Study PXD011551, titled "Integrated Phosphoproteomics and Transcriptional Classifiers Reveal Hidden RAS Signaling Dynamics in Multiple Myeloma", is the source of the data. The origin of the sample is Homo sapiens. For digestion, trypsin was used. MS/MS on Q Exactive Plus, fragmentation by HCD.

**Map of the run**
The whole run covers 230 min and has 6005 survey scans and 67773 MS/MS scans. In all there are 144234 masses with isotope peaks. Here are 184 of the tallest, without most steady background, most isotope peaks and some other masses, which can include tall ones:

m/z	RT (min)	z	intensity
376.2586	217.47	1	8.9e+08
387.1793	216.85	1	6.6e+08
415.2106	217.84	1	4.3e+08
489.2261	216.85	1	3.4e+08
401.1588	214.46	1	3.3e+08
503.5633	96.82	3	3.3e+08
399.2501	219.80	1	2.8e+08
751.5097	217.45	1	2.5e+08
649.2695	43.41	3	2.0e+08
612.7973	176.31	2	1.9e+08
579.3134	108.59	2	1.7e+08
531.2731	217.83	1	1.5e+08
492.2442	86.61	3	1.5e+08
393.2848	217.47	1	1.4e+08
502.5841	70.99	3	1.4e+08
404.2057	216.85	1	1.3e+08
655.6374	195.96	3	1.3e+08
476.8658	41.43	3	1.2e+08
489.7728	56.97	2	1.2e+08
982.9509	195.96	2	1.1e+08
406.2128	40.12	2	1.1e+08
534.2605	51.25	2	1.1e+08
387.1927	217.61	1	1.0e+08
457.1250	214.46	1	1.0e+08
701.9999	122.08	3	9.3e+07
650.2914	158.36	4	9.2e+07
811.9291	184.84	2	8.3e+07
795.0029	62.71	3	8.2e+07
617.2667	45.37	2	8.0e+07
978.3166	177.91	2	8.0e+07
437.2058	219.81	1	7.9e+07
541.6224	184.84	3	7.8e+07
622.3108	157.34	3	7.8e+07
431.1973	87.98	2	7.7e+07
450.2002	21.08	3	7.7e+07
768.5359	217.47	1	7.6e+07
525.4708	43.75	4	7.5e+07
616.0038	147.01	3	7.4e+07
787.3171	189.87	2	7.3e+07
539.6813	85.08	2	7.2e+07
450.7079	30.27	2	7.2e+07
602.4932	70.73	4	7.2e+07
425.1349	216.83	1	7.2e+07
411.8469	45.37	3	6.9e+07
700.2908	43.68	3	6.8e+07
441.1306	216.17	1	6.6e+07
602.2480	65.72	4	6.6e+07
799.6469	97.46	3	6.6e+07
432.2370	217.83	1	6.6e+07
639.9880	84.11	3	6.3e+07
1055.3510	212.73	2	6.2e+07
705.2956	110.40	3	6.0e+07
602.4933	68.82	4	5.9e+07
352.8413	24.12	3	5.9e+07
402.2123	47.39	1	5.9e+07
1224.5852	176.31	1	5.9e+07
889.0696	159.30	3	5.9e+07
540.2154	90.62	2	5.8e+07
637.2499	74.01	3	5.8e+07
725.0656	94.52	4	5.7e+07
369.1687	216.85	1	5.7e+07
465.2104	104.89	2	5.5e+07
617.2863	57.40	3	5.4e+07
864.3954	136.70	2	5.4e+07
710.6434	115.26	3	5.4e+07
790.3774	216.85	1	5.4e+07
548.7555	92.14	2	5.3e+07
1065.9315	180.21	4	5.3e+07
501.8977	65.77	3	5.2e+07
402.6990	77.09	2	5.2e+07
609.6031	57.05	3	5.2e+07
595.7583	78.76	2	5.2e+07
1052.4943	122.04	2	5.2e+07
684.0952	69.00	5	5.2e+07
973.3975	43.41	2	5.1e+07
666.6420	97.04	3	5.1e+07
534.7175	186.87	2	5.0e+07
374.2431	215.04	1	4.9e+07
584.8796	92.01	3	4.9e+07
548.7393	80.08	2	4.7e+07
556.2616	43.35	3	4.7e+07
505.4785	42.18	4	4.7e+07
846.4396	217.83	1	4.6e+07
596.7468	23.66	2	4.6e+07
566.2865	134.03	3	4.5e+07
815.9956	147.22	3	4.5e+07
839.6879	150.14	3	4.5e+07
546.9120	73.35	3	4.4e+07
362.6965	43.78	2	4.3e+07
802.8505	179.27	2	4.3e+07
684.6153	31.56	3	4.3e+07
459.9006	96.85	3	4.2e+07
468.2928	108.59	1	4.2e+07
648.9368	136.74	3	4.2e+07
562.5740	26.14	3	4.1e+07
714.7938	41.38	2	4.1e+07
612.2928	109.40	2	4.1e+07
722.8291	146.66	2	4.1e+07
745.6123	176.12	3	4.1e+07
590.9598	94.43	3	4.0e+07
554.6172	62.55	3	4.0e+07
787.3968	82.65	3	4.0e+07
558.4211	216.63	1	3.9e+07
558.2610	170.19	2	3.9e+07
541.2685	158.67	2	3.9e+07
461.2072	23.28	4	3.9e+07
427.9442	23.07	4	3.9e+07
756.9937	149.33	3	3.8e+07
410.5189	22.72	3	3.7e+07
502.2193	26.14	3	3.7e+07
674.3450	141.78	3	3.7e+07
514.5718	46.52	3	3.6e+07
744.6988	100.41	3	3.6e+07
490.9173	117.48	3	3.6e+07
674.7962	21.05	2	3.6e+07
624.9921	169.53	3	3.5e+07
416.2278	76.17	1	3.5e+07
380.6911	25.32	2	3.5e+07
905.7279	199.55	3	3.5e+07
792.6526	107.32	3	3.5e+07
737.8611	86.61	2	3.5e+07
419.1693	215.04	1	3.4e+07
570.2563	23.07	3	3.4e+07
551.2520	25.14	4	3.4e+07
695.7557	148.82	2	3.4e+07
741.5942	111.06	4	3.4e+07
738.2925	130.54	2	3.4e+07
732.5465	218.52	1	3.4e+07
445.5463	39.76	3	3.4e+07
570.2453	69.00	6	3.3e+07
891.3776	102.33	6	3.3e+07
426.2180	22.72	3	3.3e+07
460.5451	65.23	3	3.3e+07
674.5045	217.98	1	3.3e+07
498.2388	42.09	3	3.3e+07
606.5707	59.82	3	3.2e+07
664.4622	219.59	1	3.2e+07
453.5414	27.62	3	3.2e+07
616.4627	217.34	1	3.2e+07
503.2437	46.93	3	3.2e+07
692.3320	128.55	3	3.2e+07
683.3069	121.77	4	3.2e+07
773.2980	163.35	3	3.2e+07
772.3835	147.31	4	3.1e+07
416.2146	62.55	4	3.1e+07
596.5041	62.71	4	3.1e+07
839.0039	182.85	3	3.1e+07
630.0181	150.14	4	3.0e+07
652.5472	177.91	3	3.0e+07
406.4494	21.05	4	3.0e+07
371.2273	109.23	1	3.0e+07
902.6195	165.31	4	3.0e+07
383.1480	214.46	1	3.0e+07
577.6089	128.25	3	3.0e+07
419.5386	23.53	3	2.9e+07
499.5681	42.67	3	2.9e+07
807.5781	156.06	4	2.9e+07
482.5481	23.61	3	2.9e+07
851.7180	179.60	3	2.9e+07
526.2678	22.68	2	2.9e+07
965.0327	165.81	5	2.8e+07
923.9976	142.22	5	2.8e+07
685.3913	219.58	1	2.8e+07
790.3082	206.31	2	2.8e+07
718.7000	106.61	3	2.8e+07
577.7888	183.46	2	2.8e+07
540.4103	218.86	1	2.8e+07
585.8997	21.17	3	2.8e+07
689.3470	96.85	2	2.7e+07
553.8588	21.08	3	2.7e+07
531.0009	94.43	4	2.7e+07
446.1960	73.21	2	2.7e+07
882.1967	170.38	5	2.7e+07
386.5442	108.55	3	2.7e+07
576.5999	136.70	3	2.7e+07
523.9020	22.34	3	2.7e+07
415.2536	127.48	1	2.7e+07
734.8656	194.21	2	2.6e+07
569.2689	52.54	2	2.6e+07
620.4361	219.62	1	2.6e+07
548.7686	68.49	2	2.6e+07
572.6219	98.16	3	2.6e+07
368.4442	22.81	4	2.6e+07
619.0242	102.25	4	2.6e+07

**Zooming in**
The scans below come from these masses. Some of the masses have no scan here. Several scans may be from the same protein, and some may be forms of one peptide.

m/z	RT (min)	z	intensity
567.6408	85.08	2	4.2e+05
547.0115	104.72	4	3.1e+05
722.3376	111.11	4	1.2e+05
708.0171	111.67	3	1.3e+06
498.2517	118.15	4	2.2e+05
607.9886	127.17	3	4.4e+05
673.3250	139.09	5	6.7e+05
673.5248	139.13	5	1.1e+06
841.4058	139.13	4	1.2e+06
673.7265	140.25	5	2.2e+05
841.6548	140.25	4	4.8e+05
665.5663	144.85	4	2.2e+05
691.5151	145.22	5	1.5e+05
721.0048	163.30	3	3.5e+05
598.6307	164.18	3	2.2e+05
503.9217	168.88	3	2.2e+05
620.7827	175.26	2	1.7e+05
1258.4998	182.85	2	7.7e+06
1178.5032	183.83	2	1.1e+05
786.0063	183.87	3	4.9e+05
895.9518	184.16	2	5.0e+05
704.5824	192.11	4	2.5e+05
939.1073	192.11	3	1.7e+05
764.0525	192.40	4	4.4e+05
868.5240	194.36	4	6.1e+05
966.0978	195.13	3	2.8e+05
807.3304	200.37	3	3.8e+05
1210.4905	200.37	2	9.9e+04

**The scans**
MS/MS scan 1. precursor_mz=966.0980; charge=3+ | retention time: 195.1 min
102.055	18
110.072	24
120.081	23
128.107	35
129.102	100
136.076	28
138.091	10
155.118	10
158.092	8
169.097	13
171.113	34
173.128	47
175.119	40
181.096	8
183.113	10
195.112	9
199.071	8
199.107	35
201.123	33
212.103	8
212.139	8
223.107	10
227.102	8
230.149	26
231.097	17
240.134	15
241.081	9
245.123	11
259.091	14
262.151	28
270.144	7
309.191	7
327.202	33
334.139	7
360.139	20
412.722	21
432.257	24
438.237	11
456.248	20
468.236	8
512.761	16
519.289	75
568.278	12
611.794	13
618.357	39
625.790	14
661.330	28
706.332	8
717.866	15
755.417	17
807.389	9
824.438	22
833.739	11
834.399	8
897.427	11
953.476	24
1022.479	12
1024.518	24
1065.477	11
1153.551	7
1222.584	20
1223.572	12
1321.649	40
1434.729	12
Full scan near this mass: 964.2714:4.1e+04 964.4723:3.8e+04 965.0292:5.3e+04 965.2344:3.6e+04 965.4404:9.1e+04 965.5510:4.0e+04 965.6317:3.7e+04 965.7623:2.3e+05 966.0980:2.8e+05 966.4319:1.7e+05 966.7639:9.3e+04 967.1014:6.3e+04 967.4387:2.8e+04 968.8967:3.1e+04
Sequence: VTPTKESYTEEIVS(+79.97)EAES(+79.97)HVSGISR at M+1 [favoured]; or VTPTKES(+79.97)YTEEIVSEAES(+79.97)HVSGISR at M+1 [outside chance]; or VTPTKESY(+79.97)TEEIVSEAES(+79.97)HVSGISR at M+1 [outside chance]; or VTPT(+79.97)KESYTEEIVSEAES(+79.97)HVSGISR at M+1 [outside chance]
Too few site-determining ions to place the modification firmly.
Protein: Deoxynucleotidyltransferase terminal-interacting protein 2 (DNTTIP2, Q5QJE6)
Ion assignments, assuming the first:
  175.119 y1+
  262.151 y2+
  432.257 y4+
  519.289 y5+
  618.357 y6+
  755.417 y7+
  201.123 b2+
  158.092 y1-NH3+
  245.123 y2-NH3+
  824.438 y8-H3PO4+
  412.722 y8-H3PO4++
  953.476 y9-H3PO4+
  1024.518 y10-H3PO4+
  512.761 y10-H3PO4++
  1153.551 y11-H3PO4+
  183.113 b2-H2O+
  173.128 a2+
  309.191 internal PTK-H2O
  327.202 internal PTK
  360.139 internal TEE
  456.248 internal PTKE
  102.055 imm E
  110.072 imm H
  136.076 imm Y

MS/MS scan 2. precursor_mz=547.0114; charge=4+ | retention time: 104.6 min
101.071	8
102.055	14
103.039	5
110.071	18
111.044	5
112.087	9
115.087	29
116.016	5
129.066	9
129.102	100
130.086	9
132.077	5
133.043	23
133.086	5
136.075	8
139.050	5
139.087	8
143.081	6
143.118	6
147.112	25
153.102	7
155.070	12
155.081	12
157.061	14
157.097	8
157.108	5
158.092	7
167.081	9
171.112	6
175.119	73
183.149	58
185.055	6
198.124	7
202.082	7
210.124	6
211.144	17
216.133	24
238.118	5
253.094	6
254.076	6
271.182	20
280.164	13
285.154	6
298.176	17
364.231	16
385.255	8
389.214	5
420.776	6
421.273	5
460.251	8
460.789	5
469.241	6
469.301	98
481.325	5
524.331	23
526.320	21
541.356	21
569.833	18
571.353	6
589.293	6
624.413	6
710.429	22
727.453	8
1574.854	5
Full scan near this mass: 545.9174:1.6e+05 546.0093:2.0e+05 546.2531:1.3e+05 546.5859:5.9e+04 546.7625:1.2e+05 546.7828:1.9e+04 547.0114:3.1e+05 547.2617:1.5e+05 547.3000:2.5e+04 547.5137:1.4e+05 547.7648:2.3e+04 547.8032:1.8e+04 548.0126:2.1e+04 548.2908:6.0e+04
Sequence: SKS(+79.97)QSSSNC(+57.02)SNPISVPLRR at M+1 [uncertain]; or SKSQS(+79.97)SSNC(+57.02)SNPISVPLRR at M+1 [outside chance]; or SKSQSS(+79.97)SNC(+57.02)SNPISVPLRR at M+1 [outside chance]; or SKSQSSS(+79.97)NC(+57.02)SNPISVPLRR at M+1 [outside chance]
Too few site-determining ions to place the modification firmly.
Protein: Insulin receptor substrate 1 (IRS1, P35568)
Ion assignments, assuming the first:
  175.119 y1+
  541.356 y4+
  271.182 y4++
  727.453 y6+
  364.231 y6++
  420.776 y7++
  469.301 y8++
  526.320 y9++
  569.833 y10++
  216.133 b2+
  157.108 y1-H2O+
  158.092 y1-NH3+
  524.331 y4-NH3+
  710.429 y6-NH3+
  460.789 y8-NH3++
  198.124 b2-H2O+
  285.154 b3-H3PO4+
  143.081 b3-H3PO4++
  280.164 internal PIS-H2O
  298.176 internal PIS
  101.071 imm Q
  112.087 imm R-NH3
  133.043 imm C(cam)

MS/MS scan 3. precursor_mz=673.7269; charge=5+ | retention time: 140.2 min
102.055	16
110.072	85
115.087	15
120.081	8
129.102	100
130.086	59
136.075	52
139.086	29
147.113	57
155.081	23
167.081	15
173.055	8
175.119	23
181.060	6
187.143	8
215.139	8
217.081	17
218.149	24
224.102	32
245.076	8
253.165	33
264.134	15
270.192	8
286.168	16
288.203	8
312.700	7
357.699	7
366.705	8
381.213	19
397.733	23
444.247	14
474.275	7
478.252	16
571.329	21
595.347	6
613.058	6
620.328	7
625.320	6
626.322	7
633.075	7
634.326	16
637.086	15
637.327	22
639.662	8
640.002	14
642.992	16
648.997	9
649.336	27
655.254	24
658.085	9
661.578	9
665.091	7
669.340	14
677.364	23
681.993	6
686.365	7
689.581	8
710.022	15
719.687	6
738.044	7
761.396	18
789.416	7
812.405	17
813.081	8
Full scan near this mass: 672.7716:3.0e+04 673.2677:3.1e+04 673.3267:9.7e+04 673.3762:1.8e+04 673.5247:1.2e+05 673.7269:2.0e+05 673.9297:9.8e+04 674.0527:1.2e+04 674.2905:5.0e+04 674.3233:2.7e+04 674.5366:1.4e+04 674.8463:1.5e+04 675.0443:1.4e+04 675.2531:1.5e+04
Sequence: unknown

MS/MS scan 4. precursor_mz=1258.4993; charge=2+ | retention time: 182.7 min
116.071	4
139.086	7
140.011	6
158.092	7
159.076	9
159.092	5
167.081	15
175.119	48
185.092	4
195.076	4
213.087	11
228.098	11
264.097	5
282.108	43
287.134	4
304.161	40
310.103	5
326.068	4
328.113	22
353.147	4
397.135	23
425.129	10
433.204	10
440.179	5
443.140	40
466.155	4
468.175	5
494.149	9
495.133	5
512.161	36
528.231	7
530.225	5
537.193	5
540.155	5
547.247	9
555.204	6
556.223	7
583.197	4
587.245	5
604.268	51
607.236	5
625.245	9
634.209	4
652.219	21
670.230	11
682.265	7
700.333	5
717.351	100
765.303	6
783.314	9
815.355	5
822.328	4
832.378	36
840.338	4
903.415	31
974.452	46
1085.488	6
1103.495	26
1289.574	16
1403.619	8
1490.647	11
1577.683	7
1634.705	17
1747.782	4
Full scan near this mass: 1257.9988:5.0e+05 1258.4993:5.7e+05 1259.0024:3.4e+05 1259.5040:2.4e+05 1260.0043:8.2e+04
Sequence: none found

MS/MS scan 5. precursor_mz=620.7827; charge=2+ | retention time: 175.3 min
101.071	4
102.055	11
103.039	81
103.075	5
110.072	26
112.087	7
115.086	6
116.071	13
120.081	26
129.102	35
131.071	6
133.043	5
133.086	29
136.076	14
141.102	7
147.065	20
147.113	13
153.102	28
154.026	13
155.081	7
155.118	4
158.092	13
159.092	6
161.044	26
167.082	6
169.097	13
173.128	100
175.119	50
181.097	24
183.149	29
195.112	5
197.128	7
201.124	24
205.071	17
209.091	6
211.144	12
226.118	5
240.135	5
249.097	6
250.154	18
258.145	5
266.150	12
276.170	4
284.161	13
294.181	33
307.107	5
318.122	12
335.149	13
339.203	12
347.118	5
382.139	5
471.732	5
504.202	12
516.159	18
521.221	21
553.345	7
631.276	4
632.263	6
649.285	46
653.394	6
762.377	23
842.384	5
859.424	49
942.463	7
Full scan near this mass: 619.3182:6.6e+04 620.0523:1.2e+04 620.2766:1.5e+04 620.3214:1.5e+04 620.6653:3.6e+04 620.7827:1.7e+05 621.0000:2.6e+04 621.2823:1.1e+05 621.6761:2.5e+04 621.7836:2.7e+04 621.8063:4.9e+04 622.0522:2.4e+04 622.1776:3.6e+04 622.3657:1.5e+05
Sequence: SLT(+79.97)PLQWC(+57.02)R [secure]
Protein: SLAIN motif-containing protein 1 (SLAIN1, Q8ND83)
Ion assignments:
  175.119 y1+
  335.149 y2+
  521.221 y3+
  649.285 y4+
  762.377 y5+
  859.424 y6+
  201.124 b2+
  382.139 b3+
  158.092 y1-NH3+
  318.122 y2-NH3+
  504.202 y3-NH3+
  631.276 y4-H2O+
  632.263 y4-NH3+
  842.384 y6-NH3+
  942.463 y7-H3PO4+
  471.732 y7-H3PO4++
  284.161 b3-H3PO4+
  173.128 a2+
  339.203 internal PLQ
  101.071 imm Q
  112.087 imm R-NH3
  133.043 imm C(cam)
  159.092 imm W

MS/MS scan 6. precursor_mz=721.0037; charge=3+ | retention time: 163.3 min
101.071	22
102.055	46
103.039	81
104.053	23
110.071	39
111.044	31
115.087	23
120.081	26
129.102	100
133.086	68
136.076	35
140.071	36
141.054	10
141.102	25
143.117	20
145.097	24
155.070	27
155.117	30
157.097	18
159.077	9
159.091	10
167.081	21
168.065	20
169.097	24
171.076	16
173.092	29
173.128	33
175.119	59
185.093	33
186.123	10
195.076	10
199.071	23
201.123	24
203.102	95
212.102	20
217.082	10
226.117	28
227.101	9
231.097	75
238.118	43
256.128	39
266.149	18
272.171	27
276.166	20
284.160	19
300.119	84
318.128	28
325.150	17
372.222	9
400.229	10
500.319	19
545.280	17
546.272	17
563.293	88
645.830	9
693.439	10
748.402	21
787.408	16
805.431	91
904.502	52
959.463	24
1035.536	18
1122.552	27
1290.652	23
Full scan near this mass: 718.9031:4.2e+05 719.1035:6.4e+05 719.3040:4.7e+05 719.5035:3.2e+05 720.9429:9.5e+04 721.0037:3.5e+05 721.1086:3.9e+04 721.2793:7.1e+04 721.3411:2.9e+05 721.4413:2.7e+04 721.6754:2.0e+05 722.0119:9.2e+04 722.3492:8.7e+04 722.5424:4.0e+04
Sequence: TESITATS(+79.97)PASMVGGKPGSFR [favoured]; or TESIT(+79.97)ATSPASMVGGKPGSFR [outside chance]; or TESITAT(+79.97)SPASMVGGKPGSFR [outside chance]
Too few site-determining ions to place the modification firmly.
Protein: Insulin receptor substrate 1 (IRS1, P35568)
Ion assignments, assuming the first:
  175.119 y1+
  563.293 y5+
  748.402 y7+
  805.431 y8+
  904.502 y9+
  1035.536 y10+
  1122.552 y11+
  1290.652 y13+
  645.830 y13++
  231.097 b2+
  318.128 b3+
  545.280 y5-H2O+
  546.272 y5-NH3+
  787.408 y8-H2O+
  300.119 b3-H2O+
  203.102 a2+
  238.118 internal PAS-H2O
  256.128 internal PAS
  102.055 imm E
  104.053 imm M
  120.081 imm F

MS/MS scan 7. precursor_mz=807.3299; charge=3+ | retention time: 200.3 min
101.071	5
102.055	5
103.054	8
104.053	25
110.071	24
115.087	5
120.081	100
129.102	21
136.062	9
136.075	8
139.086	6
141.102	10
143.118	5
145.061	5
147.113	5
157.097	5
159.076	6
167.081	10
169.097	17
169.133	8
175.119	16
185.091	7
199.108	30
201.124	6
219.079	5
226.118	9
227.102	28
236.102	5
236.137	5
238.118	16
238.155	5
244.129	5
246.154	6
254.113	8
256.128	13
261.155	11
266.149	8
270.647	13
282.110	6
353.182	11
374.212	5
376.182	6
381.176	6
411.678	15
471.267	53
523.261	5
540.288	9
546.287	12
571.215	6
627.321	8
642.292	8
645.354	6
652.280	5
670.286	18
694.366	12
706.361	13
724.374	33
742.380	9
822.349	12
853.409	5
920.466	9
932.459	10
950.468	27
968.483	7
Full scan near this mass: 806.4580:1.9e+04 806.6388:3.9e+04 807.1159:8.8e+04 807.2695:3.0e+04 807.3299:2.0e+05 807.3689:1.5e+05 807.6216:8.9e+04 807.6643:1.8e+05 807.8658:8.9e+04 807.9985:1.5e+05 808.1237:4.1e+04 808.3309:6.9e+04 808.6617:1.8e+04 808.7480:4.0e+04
Sequence: SAMDS(+79.97)PVPASMFAPEPSS(+79.97)PGAAR [probable]; or SAMDSPVPAS(+79.97)MFAPEPSS(+79.97)PGAAR [outside chance]
Too few site-determining ions to place the modification firmly.
Protein: GTP-binding protein 1 (GTPBP1, O00178)
Ion assignments, assuming the first:
  175.119 y1+
  246.154 y2+
  374.212 y4+
  471.267 y5+
  236.137 y5++
  822.349 y8+
  411.678 y8++
  159.076 b2+
  540.288 y6-H3PO4+
  270.647 y6-H3PO4++
  627.321 y7-H3PO4+
  724.374 y8-H3PO4+
  853.409 y9-H3PO4+
  950.468 y10-H3PO4+
  571.215 b6-H3PO4+
  670.286 b7-H3PO4+
  141.102 internal PA-CO
  157.097 internal PS-CO
  167.081 internal PS-H2O
  169.097 internal PA
  185.091 internal PS
  199.108 internal PE-CO
  219.079 internal SM
  226.118 internal PGA
  227.102 internal PE
  238.118 internal PAS-H2O
  256.128 internal PAS
  102.055 imm E
  104.053 imm M
  120.081 imm F

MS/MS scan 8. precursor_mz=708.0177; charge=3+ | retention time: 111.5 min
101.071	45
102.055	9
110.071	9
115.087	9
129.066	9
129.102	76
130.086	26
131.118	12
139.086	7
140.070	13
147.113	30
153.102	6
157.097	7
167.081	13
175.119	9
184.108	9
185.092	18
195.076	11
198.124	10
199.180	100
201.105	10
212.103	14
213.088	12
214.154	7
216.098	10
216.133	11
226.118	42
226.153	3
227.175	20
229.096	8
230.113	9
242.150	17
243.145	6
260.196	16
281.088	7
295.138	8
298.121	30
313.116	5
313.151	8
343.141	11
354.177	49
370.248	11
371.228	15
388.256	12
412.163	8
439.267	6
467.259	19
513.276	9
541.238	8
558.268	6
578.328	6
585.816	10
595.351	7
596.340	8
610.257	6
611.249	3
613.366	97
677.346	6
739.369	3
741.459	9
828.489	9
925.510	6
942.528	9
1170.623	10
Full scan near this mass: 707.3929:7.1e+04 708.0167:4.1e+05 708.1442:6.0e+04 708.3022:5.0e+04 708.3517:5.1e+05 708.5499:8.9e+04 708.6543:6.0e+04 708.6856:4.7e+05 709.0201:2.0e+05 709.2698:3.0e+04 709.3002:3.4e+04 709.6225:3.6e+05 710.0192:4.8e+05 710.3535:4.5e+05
Sequence: LLQTTNNS(+79.97)PMNSKPQQIK [probable]
Protein: GTP-binding protein 1 (GTPBP1, O00178)
Ion assignments:
  147.113 y1+
  260.196 y2+
  388.256 y3+
  613.366 y5+
  741.459 y6+
  371.228 y6++
  828.489 y7+
  942.528 y8+
  1170.623 y10+
  585.816 y10++
  227.175 b2+
  129.102 y1-H2O+
  130.086 y1-NH3+
  596.340 y5-NH3+
  925.510 y8-NH3+
  677.346 y12-H3PO4++
  199.180 a2+
  343.141 internal PMN
  354.177 internal PQQ
  467.259 internal PQQI
  558.268 internal PMNSK
  101.071 imm Q

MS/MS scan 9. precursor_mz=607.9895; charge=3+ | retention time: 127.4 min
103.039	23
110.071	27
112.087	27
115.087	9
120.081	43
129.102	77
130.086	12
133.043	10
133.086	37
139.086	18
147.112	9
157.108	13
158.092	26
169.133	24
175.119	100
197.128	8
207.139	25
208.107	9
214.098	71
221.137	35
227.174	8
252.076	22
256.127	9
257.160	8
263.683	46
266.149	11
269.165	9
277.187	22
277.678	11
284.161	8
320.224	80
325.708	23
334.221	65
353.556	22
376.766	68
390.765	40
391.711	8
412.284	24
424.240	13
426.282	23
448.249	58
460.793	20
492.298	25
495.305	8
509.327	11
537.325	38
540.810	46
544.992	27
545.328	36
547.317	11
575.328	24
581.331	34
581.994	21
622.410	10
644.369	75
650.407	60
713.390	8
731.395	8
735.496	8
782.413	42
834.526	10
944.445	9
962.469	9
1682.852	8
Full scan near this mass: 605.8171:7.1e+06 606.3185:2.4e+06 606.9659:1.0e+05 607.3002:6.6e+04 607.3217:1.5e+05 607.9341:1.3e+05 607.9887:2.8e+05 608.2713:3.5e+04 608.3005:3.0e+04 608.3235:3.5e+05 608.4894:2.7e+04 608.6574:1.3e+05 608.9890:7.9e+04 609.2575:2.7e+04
Sequence: RRQILIAC(+57.02)S(+79.97)PVSSVR [secure]
Protein: Deoxynucleotidyltransferase terminal-interacting protein 2 (DNTTIP2, Q5QJE6)
Ion assignments:
  175.119 y1+
  448.249 y4+
  547.317 y5+
  644.369 y6+
  157.108 b2++
  221.137 b3++
  277.678 b4++
  334.221 b5++
  390.765 b6++
  426.282 b7++
  158.092 y1-NH3+
  257.160 y2-NH3+
  713.390 y7-H3PO4+
  424.240 b3-NH3+
  537.325 b4-NH3+
  269.165 b4-NH3++
  650.407 b5-NH3+
  325.708 b5-NH3++
  834.526 b7-NH3+
  540.810 b9-H3PO4++
  575.328 p-H3PO4+++
  169.133 internal PV-CO
  197.128 internal PV
  227.174 internal IL
  266.149 internal PVS-H2O
  284.161 internal PVS
  112.087 imm R-NH3
  133.043 imm C(cam)

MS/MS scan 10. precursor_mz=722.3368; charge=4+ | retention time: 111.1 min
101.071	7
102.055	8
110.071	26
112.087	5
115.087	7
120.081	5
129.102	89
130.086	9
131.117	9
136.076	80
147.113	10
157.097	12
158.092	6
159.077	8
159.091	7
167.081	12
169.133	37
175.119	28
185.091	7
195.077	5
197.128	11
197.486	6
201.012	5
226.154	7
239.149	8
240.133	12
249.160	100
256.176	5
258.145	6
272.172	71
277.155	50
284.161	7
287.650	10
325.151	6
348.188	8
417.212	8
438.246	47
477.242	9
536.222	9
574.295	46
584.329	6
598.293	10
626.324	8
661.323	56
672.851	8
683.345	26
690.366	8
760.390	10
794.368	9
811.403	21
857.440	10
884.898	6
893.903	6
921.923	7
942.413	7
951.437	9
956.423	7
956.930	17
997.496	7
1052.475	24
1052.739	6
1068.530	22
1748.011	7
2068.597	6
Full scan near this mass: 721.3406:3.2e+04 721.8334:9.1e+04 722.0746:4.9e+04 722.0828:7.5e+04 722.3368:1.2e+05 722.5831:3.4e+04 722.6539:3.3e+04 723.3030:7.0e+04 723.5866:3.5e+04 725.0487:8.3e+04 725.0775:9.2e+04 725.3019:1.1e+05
Sequence: VRAS(+79.97)SDGEGTMSRPASVDGSPVSPSTNR at M+2 [uncertain]; or VRASS(+79.97)DGEGTMSRPASVDGSPVSPSTNR at M+2 [outside chance]; or VRASSDGEGT(+79.97)MSRPASVDGSPVSPSTNR at M+2 [outside chance]
Too few site-determining ions to place the modification firmly.
Protein: Insulin receptor substrate 1 (IRS1, P35568)
Ion assignments, assuming the first:
  175.119 y1+
  477.242 y4+
  574.295 y5+
  287.650 y5++
  661.323 y6+
  760.390 y7+
  857.440 y8+
  256.176 b2+
  884.898 b17++
  942.413 b18++
  158.092 y1-NH3+
  239.149 b2-NH3+
  120.081 b2-NH3++
  598.293 b6-H3PO4+
  921.923 b19-H3PO4++
  240.133 internal ASV-H2O
  258.145 internal ASV
  284.161 internal SPV
  102.055 imm E
  112.087 imm R-NH3

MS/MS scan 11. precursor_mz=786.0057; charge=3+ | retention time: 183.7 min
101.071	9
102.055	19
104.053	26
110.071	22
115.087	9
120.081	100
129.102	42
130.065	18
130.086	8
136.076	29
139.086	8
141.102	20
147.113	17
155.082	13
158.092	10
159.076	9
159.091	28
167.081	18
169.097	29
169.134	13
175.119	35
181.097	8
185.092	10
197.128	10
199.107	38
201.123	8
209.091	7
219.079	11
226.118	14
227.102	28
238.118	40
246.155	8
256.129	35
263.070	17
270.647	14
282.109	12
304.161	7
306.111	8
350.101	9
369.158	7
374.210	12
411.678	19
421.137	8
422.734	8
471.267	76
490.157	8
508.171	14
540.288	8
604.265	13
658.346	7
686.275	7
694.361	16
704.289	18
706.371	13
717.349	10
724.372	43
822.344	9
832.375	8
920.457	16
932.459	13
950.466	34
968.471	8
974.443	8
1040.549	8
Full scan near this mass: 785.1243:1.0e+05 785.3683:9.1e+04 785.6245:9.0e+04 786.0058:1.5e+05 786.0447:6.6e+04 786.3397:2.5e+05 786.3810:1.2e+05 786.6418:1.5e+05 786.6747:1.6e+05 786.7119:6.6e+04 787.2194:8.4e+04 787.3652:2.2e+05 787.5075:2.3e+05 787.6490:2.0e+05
Compared with scan 7, this peptide measures about 63.97 Da lighter. Shared peaks include that scan's b2+, y1+, y2+, y4+, y5+, y8+ and y8++.
Sequence: SAM(+15.99)DSPVPASMFAPEPSS(+79.97)PGAAR [secure]
Protein: GTP-binding protein 1 (GTPBP1, O00178)
Ion assignments:
  175.119 y1+
  246.155 y2+
  374.210 y4+
  471.267 y5+
  822.344 y8+
  411.678 y8++
  159.076 b2+
  306.111 b3+
  421.137 b4+
  508.171 b5+
  704.289 b7+
  158.092 y1-NH3+
  540.288 y6-H3PO4+
  270.647 y6-H3PO4++
  724.372 y8-H3PO4+
  950.466 y10-H3PO4+
  490.157 b5-H2O+
  686.275 b7-H2O+
  141.102 internal PA-CO
  155.082 internal PG
  167.081 internal SP-H2O
  169.097 internal PA
  169.134 internal PV-CO
  185.092 internal SP
  197.128 internal PV
  199.107 internal PE-CO
  209.091 internal PE-H2O
  219.079 internal AM(+15.99)
  226.118 internal PGA
  227.102 internal PE
  238.118 internal PAS-H2O
  256.129 internal PAS
  263.070 internal M(+15.99)D
  350.101 internal M(+15.99)DS
  102.055 imm E
  104.053 imm M
  120.081 imm F

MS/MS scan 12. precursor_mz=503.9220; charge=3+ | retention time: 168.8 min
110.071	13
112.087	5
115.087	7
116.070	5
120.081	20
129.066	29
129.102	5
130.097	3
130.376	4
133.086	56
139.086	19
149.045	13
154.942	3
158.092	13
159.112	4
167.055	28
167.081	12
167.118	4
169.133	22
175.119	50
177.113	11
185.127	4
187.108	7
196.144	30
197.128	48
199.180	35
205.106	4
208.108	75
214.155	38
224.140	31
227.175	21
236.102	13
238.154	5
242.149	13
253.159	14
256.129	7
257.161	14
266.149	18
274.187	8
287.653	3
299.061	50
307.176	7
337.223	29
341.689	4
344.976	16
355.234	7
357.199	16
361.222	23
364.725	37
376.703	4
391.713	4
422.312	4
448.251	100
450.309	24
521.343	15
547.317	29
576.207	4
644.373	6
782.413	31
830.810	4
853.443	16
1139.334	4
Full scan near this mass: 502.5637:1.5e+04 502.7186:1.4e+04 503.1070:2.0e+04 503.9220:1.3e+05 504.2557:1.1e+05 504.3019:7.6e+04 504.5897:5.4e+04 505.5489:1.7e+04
Against scan 9, the neutral mass is about 312.20 Da lighter. The peaks in common include that scan's y1+, y4+, y5+ and y6+.
Sequence: QILIAC(+57.02)S(+79.97)PVSSVR [secure]
Protein: Deoxynucleotidyltransferase terminal-interacting protein 2 (DNTTIP2, Q5QJE6)
Ion assignments:
  175.119 y1+
  274.187 y2+
  361.222 y3+
  448.251 y4+
  547.317 y5+
  644.373 y6+
  242.149 b2+
  355.234 b3+
  158.092 y1-NH3+
  257.161 y2-NH3+
  357.199 y7-H3PO4++
  224.140 b2-H2O+
  337.223 b3-H2O+
  450.309 b4-H2O+
  521.343 b5-H2O+
  214.155 a2+
  112.087 imm R-NH3

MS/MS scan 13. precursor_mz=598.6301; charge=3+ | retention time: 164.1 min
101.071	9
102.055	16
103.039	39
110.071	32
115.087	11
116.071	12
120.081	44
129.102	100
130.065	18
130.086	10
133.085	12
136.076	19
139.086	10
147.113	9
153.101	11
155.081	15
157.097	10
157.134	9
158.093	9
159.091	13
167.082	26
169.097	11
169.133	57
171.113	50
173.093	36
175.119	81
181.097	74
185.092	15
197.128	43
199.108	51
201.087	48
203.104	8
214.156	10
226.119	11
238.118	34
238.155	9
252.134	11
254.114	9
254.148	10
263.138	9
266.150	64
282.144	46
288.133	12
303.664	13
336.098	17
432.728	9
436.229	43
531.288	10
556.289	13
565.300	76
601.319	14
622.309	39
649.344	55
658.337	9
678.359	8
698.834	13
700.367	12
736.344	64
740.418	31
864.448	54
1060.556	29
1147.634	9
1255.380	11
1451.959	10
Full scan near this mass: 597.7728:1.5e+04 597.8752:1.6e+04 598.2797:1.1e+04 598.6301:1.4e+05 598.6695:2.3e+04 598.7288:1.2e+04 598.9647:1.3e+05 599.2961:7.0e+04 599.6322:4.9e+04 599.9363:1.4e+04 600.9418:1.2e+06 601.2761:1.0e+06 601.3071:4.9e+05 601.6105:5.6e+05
Sequence: VPTTPAS(+79.97)PVKNWGGFR [secure]
Protein: Protein Jade-1 (JADE1, Q6IE81)
Ion assignments:
  175.119 y1+
  436.229 y4+
  622.309 y5+
  736.344 y6+
  864.448 y7+
  432.728 y7++
  1060.556 y9+
  197.128 b2+
  158.093 y1-NH3+
  565.300 y10-H3PO4++
  649.344 y12-H3PO4++
  169.133 a2+
  336.098 internal PAS(+79.97)
  120.081 imm F
  159.091 imm W

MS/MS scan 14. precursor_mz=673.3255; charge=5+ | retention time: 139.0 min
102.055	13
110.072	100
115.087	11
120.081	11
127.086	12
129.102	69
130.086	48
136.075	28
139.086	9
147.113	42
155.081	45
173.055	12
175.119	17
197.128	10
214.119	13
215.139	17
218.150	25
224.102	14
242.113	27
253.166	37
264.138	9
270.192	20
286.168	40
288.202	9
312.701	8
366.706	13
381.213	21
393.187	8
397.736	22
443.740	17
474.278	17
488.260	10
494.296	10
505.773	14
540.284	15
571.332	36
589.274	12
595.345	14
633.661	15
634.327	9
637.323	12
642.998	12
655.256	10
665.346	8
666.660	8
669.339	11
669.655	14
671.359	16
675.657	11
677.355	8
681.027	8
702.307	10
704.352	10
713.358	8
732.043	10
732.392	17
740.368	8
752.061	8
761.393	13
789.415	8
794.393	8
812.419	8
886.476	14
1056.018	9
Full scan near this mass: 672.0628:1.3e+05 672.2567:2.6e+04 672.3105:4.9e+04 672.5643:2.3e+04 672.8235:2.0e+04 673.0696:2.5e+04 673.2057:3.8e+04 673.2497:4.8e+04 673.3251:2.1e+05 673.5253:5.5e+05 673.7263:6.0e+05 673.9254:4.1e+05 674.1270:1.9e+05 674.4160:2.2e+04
Sequence: LRPTRTS(+79.97)SES(+79.97)IYSRPGSSIPGSPGHTIYAK [outside chance]; or LRPTRT(+79.97)SSES(+79.97)IYSRPGSSIPGSPGHTIYAK [outside chance]; or LRPTRTS(+79.97)SESIYSRPGSS(+79.97)IPGSPGHTIYAK [outside chance]
Too few site-determining ions to place the modification firmly.
Protein: Actin-binding LIM protein 1 (ABLIM1, O14639), if the peptide is right
Ion assignments, assuming the first:
  147.113 y1+
  218.150 y2+
  381.213 y3+
  494.296 y4+
  595.345 y5+
  366.706 y6++
  886.476 y8+
  443.740 y8++
  270.192 b2+
  312.701 b5++
  129.102 y1-H2O+
  130.086 y1-NH3+
  253.166 b2-NH3+
  127.086 b2-NH3++
  175.119 b3-H2O++
  397.736 b7-H3PO4++
  505.773 b9-H3PO4++
  589.274 b10-H3PO4++
  155.081 internal PG
  197.128 internal TI-H2O
  215.139 internal TI
  224.102 internal PGS-H2O
  242.113 internal PGS
  393.187 internal PGHT
  669.339 internal PGHTIY
  102.055 imm E
  110.072 imm H
  136.075 imm Y

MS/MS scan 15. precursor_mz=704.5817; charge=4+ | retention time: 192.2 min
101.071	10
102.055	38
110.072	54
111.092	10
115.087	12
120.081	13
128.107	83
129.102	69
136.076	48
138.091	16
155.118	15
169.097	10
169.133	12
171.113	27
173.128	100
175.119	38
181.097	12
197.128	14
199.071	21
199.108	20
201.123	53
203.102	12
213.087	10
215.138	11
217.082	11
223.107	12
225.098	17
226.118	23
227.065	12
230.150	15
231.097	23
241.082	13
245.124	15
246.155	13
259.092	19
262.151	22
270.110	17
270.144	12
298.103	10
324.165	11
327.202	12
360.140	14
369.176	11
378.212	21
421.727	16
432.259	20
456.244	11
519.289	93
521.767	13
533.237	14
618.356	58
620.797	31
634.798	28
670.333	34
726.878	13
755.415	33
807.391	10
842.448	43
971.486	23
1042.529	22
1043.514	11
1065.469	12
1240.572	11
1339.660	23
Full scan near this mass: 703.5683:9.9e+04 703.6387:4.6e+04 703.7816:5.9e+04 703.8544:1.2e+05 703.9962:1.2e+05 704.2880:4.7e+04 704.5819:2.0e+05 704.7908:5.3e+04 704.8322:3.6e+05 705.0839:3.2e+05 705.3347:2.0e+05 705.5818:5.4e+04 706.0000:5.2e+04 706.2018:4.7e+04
Sequence: VTPTKESYTEEIVS(+79.97)EAESHVSGISR [secure]
Protein: Deoxynucleotidyltransferase terminal-interacting protein 2 (DNTTIP2, Q5QJE6)
Ion assignments:
  175.119 y1+
  262.151 y2+
  432.259 y4+
  519.289 y5+
  618.356 y6+
  755.415 y7+
  378.212 y7++
  842.448 y8+
  421.727 y8++
  971.486 y9+
  1042.529 y10+
  521.767 y10++
  201.123 b2+
  245.124 y2-NH3+
  620.797 y12-H3PO4++
  1339.660 y13-H3PO4+
  670.333 y13-H3PO4++
  726.878 y14-H3PO4++
  173.128 a2+
  171.113 internal GI
  181.097 internal TP-H2O
  199.071 internal ES-H2O
  199.108 internal TP
  203.102 internal TE-CO
  213.087 internal TE-H2O
  217.082 internal ES
  225.098 internal SH
  230.150 internal TK
  231.097 internal TE
  241.082 internal EE-H2O
  259.092 internal EE
  324.165 internal SHV
  327.202 internal PTK
  360.140 internal TEE
  456.244 internal PTKE
  102.055 imm E
  110.072 imm H
  136.076 imm Y

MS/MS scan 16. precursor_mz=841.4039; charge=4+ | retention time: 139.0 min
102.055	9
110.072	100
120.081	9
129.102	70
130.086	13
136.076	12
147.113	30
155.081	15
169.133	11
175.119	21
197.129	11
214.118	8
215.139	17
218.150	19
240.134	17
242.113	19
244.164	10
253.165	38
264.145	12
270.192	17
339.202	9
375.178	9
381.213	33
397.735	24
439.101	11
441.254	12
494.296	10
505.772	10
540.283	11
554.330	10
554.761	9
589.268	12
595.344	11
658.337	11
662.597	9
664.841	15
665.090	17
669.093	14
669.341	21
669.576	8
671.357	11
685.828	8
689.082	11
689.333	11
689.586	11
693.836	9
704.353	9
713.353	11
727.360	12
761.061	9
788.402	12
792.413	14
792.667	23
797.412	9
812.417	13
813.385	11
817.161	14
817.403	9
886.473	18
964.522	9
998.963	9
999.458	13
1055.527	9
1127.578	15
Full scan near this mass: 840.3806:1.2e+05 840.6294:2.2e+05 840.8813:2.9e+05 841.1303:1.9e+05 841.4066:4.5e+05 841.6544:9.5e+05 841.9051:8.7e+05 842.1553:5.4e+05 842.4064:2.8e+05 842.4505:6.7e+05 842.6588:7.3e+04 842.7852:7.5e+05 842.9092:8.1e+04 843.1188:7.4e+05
Sequence: LRPTRTS(+79.97)SES(+79.97)IYSRPGSSIPGSPGHTIYAK [outside chance]; or LRPT(+79.97)RTSSES(+79.97)IYSRPGSSIPGSPGHTIYAK [outside chance]; or LRPTRT(+79.97)SSES(+79.97)IYSRPGSSIPGSPGHTIYAK [outside chance]; or LRPTRTSS(+79.97)ES(+79.97)IYSRPGSSIPGSPGHTIYAK [outside chance]
Too few site-determining ions to place the modification firmly.
Protein: Actin-binding LIM protein 1 (ABLIM1, O14639), if the peptide is right
Ion assignments, assuming the first:
  147.113 y1+
  218.150 y2+
  381.213 y3+
  494.296 y4+
  595.344 y5+
  886.473 y8+
  1127.578 y11+
  999.458 y27+++
  270.192 b2+
  554.761 b9++
  129.102 y1-H2O+
  130.086 y1-NH3+
  253.165 b2-NH3+
  175.119 b3-H2O++
  397.735 b7-H3PO4++
  441.254 b8-H3PO4++
  505.772 b9-H3PO4++
  589.268 b10-H3PO4++
  155.081 internal PG
  197.129 internal TI-H2O
  215.139 internal TI
  242.113 internal PGS
  102.055 imm E
  110.072 imm H
  136.076 imm Y

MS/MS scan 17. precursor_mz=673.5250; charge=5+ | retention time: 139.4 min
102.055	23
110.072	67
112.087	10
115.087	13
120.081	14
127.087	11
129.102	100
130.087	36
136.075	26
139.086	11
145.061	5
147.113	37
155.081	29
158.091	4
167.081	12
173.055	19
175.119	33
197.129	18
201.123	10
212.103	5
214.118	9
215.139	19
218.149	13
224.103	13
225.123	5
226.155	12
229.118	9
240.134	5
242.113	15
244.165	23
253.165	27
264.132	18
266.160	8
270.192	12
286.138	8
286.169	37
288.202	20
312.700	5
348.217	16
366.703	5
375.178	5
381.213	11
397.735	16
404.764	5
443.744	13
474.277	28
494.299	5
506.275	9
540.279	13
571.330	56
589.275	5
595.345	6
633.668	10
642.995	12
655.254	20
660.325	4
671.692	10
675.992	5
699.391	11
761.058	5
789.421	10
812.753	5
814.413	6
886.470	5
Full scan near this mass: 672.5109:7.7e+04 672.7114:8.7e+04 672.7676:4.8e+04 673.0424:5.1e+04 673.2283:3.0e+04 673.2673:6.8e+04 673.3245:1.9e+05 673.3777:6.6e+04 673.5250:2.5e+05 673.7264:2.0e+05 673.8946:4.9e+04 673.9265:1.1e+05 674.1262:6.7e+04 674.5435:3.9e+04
Sequence: LRPTRTS(+79.97)S(+79.97)ESIYSRPGSSIPGSPGHTIYAK at M+1 [outside chance]; or LRPTRTS(+79.97)SES(+79.97)IYSRPGSSIPGSPGHTIYAK at M+1 [outside chance]; or LRPTRT(+79.97)SS(+79.97)ESIYSRPGSSIPGSPGHTIYAK at M+1 [outside chance]; or LRPTRT(+79.97)SSES(+79.97)IYSRPGSSIPGSPGHTIYAK at M+1 [outside chance]
Too few site-determining ions to place the modification firmly.
Protein: Actin-binding LIM protein 1 (ABLIM1, O14639), if the peptide is right
Ion assignments, assuming the first:
  147.113 y1+
  218.149 y2+
  381.213 y3+
  494.299 y4+
  595.345 y5+
  366.703 y6++
  789.421 y7+
  886.470 y8+
  443.744 y8++
  270.192 b2+
  312.700 b5++
  129.102 y1-H2O+
  130.087 y1-NH3+
  201.123 y2-NH3+
  253.165 b2-NH3+
  127.087 b2-NH3++
  175.119 b3-H2O++
  397.735 b7-H3PO4++
  589.275 b10-H3PO4++
  224.103 internal PGS-H2O
  242.113 internal PGS
  506.275 internal PGHTI
  102.055 imm E
  110.072 imm H
  112.087 imm R-NH3
  136.075 imm Y

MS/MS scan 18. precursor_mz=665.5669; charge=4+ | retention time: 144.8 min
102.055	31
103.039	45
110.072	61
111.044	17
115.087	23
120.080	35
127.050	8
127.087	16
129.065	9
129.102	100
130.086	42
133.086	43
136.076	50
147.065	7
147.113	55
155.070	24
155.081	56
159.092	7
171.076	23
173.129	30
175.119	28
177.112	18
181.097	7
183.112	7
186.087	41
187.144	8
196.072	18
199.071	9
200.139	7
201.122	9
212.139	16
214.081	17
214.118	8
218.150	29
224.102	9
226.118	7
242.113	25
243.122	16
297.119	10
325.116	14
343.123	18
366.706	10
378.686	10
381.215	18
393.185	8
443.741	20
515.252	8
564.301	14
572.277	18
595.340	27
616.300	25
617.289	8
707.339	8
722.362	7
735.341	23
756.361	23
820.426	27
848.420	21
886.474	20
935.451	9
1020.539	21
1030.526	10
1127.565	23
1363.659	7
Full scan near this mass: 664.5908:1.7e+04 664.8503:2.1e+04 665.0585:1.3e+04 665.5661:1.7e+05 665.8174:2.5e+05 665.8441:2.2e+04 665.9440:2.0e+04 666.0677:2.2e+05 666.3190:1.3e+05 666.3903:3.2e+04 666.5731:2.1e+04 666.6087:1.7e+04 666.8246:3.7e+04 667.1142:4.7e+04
Sequence: TS(+79.97)SESIYSRPGSSIPGSPGHTIYAK [uncertain]; or T(+79.97)SSESIYSRPGSSIPGSPGHTIYAK [outside chance]; or TSSES(+79.97)IYSRPGSSIPGSPGHTIYAK [outside chance]; or TSS(+79.97)ESIYSRPGSSIPGSPGHTIYAK [outside chance]
Too few site-determining ions to place the modification firmly.
Protein: Actin-binding LIM protein 1 (ABLIM1, O14639), if the peptide is right
Ion assignments, assuming the first:
  147.113 y1+
  218.150 y2+
  381.215 y3+
  595.340 y5+
  366.706 y6++
  886.474 y8+
  443.741 y8++
  1030.526 y10+
  1127.565 y11+
  564.301 y11++
  129.102 y1-H2O+
  130.086 y1-NH3+
  200.139 y2-H2O+
  201.122 y2-NH3+
  171.076 b2-H3PO4+
  224.102 internal PGS-H2O
  242.113 internal PGS
  393.185 internal PGHT
  102.055 imm E
  110.072 imm H
  136.076 imm Y

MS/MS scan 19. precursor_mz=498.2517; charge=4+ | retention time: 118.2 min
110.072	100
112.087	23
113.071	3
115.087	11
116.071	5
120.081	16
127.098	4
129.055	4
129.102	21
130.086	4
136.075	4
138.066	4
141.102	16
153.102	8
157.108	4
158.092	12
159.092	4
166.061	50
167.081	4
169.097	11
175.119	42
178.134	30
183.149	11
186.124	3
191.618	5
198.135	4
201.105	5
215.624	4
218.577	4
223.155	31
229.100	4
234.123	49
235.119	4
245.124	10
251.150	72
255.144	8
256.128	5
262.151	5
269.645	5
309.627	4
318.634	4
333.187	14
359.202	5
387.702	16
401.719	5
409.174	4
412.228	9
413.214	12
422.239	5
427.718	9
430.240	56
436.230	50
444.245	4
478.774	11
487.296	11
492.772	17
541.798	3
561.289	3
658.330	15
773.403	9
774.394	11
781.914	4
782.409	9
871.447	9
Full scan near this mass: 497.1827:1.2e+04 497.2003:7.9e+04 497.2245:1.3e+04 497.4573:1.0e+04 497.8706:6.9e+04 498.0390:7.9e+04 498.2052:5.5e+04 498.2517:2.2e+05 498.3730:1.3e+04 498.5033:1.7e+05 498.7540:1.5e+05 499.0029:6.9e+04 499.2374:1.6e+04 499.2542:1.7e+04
Sequence: LHPPLNHSRS(+79.97)IPMPASR [uncertain]; or LHPPLNHS(+79.97)RSIPMPASR [uncertain]
Too few site-determining ions to place the modification firmly.
Protein: Insulin receptor substrate 1 (IRS1, P35568)
Ion assignments, assuming the first:
  175.119 y1+
  262.151 y2+
  333.187 y3+
  430.240 y4+
  215.624 y4++
  658.330 y6+
  251.150 b2+
  157.108 y1-H2O+
  158.092 y1-NH3+
  245.124 y2-NH3+
  412.228 y4-H2O+
  413.214 y4-NH3+
  223.155 a2+
  141.102 internal PA-CO
  169.097 internal PA
  201.105 internal PM-CO
  229.100 internal PM
  235.119 internal HP
  256.128 internal PAS
  422.239 internal PPLN
  110.072 imm H
  112.087 imm R-NH3

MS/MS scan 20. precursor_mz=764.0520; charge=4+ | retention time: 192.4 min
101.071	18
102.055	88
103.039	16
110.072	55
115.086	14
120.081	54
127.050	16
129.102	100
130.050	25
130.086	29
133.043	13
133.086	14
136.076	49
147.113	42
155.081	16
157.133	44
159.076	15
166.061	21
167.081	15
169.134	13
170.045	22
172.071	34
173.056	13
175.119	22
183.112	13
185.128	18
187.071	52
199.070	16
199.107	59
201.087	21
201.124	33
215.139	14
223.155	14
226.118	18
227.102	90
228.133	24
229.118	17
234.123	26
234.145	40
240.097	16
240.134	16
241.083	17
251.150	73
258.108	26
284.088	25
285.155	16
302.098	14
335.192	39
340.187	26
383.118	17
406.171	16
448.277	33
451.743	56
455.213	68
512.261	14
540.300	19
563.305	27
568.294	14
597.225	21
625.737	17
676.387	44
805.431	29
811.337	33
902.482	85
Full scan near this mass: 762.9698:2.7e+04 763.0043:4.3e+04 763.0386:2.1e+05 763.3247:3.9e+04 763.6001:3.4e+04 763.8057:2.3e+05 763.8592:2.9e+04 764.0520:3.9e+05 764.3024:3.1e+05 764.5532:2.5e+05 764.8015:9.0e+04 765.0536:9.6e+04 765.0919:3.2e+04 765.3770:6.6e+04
Sequence: LHGGFDS(+79.97)DC(+57.02)S(+79.97)EDGEALNGEPELDLTSK at M+1 [probable]
Protein: GTP-binding protein 1 (GTPBP1, O00178)
Ion assignments:
  147.113 y1+
  234.145 y2+
  335.192 y3+
  448.277 y4+
  563.305 y5+
  676.387 y6+
  805.431 y7+
  902.482 y8+
  451.743 y8++
  251.150 b2+
  512.261 b5+
  129.102 y1-H2O+
  130.086 y1-NH3+
  811.337 b8-H3PO4+
  406.171 b8-H3PO4++
  223.155 a2+
  240.097 internal GEA-H2O
  258.108 internal GEA
  284.088 internal EDG-H2O
  285.155 internal LNG
  302.098 internal EDG
  340.187 internal PEL
  455.213 internal PELD
  568.294 internal PELDL
  102.055 imm E
  110.072 imm H
  120.081 imm F
  133.043 imm C(cam)

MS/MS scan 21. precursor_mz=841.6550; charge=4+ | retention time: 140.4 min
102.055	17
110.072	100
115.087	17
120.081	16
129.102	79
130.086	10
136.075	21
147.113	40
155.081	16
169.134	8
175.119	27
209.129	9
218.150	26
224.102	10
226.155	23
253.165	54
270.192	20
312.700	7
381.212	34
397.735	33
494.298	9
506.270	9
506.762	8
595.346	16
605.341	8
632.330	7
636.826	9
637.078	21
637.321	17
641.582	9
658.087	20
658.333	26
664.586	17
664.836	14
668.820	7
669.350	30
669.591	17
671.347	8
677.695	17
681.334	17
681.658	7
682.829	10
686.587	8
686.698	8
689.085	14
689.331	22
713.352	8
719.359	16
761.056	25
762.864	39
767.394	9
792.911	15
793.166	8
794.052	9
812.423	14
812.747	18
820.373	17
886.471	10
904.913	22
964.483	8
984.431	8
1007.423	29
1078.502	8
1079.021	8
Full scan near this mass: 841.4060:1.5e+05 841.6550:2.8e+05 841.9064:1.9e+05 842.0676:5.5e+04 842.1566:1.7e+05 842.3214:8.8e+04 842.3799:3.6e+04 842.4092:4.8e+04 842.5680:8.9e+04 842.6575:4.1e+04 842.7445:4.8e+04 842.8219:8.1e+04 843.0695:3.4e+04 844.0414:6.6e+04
Sequence: LRPTRTS(+79.97)SESIYSRPGSSIPGS(+79.97)PGHTIYAK at M+1 [outside chance]; or LRPTRTSSESIY(+79.97)SRPGSSIPGS(+79.97)PGHTIYAK at M+1 [outside chance]; or LRPTRTSSESIYSRPGSS(+79.97)IPGS(+79.97)PGHTIYAK at M+1 [outside chance]; or LRPTRT(+79.97)SSESIYSRPGSSIPGS(+79.97)PGHTIYAK at M+1 [outside chance]
Too few site-determining ions to place the modification firmly.
Protein: Actin-binding LIM protein 1 (ABLIM1, O14639), if the peptide is right
Ion assignments, assuming the first:
  147.113 y1+
  218.150 y2+
  381.212 y3+
  494.298 y4+
  595.346 y5+
  886.471 y8+
  270.192 b2+
  312.700 b5++
  681.658 b18+++
  719.359 b19+++
  129.102 y1-H2O+
  130.086 y1-NH3+
  506.762 y10-H3PO4++
  253.165 b2-NH3+
  175.119 b3-H2O++
  397.735 b7-H3PO4++
  506.270 internal PGHTI
  102.055 imm E
  110.072 imm H
  136.075 imm Y

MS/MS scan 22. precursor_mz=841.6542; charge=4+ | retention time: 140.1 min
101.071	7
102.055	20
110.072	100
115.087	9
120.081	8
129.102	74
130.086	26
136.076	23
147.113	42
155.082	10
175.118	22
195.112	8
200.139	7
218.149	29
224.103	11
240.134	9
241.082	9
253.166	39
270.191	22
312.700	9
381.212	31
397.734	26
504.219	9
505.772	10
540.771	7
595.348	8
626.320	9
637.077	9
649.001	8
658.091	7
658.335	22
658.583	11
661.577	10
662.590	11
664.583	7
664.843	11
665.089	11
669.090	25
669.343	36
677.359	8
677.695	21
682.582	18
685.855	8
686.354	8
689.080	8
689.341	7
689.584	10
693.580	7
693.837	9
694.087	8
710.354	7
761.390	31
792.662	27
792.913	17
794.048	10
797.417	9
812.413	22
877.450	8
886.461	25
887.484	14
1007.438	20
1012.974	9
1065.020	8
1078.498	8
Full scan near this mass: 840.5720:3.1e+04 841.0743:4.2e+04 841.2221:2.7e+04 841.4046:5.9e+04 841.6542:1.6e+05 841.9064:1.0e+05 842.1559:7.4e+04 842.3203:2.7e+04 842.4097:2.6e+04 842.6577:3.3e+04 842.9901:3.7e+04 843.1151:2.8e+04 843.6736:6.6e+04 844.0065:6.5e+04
Sequence: LRPTRTS(+79.97)SES(+79.97)IYSRPGSSIPGSPGHTIYAK at M+1 [outside chance]; or LRPTRTS(+79.97)SESIYS(+79.97)RPGSSIPGSPGHTIYAK at M+1 [outside chance]; or LRPTRTS(+79.97)SESIYSRPGSS(+79.97)IPGSPGHTIYAK at M+1 [outside chance]; or LRPTRTS(+79.97)SESIYSRPGS(+79.97)SIPGSPGHTIYAK at M+1 [outside chance]
Too few site-determining ions to place the modification firmly.
Protein: Actin-binding LIM protein 1 (ABLIM1, O14639), if the peptide is right
Ion assignments, assuming the first:
  147.113 y1+
  218.149 y2+
  381.212 y3+
  595.348 y5+
  270.191 b2+
  312.700 b5++
  129.102 y1-H2O+
  130.086 y1-NH3+
  200.139 y2-H2O+
  253.166 b2-NH3+
  175.118 b3-H2O++
  397.734 b7-H3PO4++
  505.772 b9-H3PO4++
  1012.974 b18-H3PO4++
  102.055 imm E
  110.072 imm H
  136.076 imm Y

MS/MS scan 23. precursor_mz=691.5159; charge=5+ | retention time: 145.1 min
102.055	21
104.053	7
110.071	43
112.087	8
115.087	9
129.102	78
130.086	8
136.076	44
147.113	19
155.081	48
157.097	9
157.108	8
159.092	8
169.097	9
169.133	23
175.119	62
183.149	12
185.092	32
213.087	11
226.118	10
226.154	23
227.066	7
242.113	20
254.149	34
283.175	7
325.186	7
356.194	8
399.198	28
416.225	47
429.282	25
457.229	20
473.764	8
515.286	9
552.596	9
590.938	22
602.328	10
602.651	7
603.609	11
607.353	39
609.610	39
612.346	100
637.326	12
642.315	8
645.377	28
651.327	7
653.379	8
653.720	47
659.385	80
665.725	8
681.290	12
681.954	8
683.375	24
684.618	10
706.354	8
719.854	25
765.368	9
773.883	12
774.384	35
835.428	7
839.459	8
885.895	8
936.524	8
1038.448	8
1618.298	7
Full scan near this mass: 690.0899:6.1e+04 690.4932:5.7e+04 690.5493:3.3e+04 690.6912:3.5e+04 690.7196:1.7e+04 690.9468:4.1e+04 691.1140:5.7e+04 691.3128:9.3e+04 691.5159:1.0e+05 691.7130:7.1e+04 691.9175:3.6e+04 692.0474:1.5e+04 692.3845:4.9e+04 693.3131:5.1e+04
Sequence: RGGHHRPDSSTLHTDDGY(+79.97)MPMSPGVAPVPSGR at M+2 [uncertain]; or RGGHHRPDSSTLHTDDGYMPMS(+79.97)PGVAPVPSGR at M+2 [outside chance]; or RGGHHRPDSSTLHT(+79.97)DDGYMPMSPGVAPVPSGR at M+2 [outside chance]
Too few site-determining ions to place the modification firmly.
Protein: Insulin receptor substrate 1 (IRS1, P35568)
Ion assignments, assuming the first:
  175.119 y1+
  416.225 y4+
  515.286 y5+
  612.346 y6+
  683.375 y7+
  839.459 y9+
  936.524 y10+
  457.229 b8++
  651.327 b12++
  719.854 b13++
  609.610 b17+++
  157.108 y1-H2O+
  399.198 y4-NH3+
  642.315 b12-H2O++
  242.113 internal SPG
  254.149 internal PGV
  325.186 internal PGVA
  104.053 imm M
  110.071 imm H
  112.087 imm R-NH3
  136.076 imm Y

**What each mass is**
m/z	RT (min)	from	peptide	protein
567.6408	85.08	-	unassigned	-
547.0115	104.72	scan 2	SKS(+79.97)QSSSNC(+57.02)SNPISVPLRR at M+1 (site uncertain)	IRS1
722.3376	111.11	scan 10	VRAS(+79.97)SDGEGTMSRPASVDGSPVSPSTNR at M+2 (site uncertain)	IRS1
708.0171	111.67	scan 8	LLQTTNNS(+79.97)PMNSKPQQIK	GTPBP1
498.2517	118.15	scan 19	LHPPLNHSRS(+79.97)IPMPASR (site uncertain)	IRS1
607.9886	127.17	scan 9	RRQILIAC(+57.02)S(+79.97)PVSSVR	DNTTIP2
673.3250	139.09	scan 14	LRPTRTS(+79.97)SES(+79.97)IYSRPGSSIPGSPGHTIYAK (only a guess)	ABLIM1, if the peptide is right
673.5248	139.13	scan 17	LRPTRTS(+79.97)S(+79.97)ESIYSRPGSSIPGSPGHTIYAK at M+1 (only a guess)	ABLIM1, if the peptide is right
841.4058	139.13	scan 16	LRPTRTS(+79.97)SES(+79.97)IYSRPGSSIPGSPGHTIYAK (only a guess)	ABLIM1, if the peptide is right
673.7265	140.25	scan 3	unassigned	-
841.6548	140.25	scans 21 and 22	LRPTRTS(+79.97)SES(+79.97)IYSRPGSSIPGSPGHTIYAK at M+1 (only a guess)	ABLIM1, if the peptide is right
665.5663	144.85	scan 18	TS(+79.97)SESIYSRPGSSIPGSPGHTIYAK (only a guess)	ABLIM1, if the peptide is right
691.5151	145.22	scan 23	RGGHHRPDSSTLHTDDGY(+79.97)MPMSPGVAPVPSGR at M+2 (site uncertain)	IRS1
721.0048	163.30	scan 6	TESITATS(+79.97)PASMVGGKPGSFR (site uncertain)	IRS1
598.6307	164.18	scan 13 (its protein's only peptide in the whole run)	VPTTPAS(+79.97)PVKNWGGFR	JADE1 (rests on one peptide)
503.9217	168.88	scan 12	QILIAC(+57.02)S(+79.97)PVSSVR	DNTTIP2
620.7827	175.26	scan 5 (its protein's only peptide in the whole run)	SLT(+79.97)PLQWC(+57.02)R	SLAIN1 (rests on one peptide)
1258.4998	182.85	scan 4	unassigned	-
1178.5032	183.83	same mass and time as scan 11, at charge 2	SAM(+15.99)DSPVPASMFAPEPSS(+79.97)PGAAR	GTPBP1
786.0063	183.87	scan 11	SAM(+15.99)DSPVPASMFAPEPSS(+79.97)PGAAR	GTPBP1
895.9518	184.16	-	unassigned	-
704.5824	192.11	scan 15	VTPTKESYTEEIVS(+79.97)EAESHVSGISR	DNTTIP2
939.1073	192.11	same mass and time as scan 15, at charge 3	VTPTKESYTEEIVS(+79.97)EAESHVSGISR	DNTTIP2
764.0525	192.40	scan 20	LHGGFDS(+79.97)DC(+57.02)S(+79.97)EDGEALNGEPELDLTSK at M+1	GTPBP1
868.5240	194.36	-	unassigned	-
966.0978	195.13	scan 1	VTPTKESYTEEIVS(+79.97)EAES(+79.97)HVSGISR at M+1 (site uncertain)	DNTTIP2
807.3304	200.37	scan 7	SAMDS(+79.97)PVPASMFAPEPSS(+79.97)PGAAR (site uncertain)	GTPBP1
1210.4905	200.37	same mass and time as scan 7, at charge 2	SAMDS(+79.97)PVPASMFAPEPSS(+79.97)PGAAR (site uncertain)	GTPBP1

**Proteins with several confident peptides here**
- Scans 1, 9, 12 and 15: 3 peptides of Deoxynucleotidyltransferase terminal-interacting protein 2 (DNTTIP2, Q5QJE6). These scans cover residues 109-123 and 128-152 of its 756 residues.
- Scans 2, 6, 10, 19 and 23: 5 peptides of Insulin receptor substrate 1 (IRS1, P35568). These scans cover residues 268-286, 305-353, 365-381 and 595-626 of its 1242 residues.
- Scans 7, 8, 11 and 20: 3 peptides of GTP-binding protein 1 (GTPBP1, O00178). These scans cover residues 8-30, 38-64 and 573-590 of its 669 residues.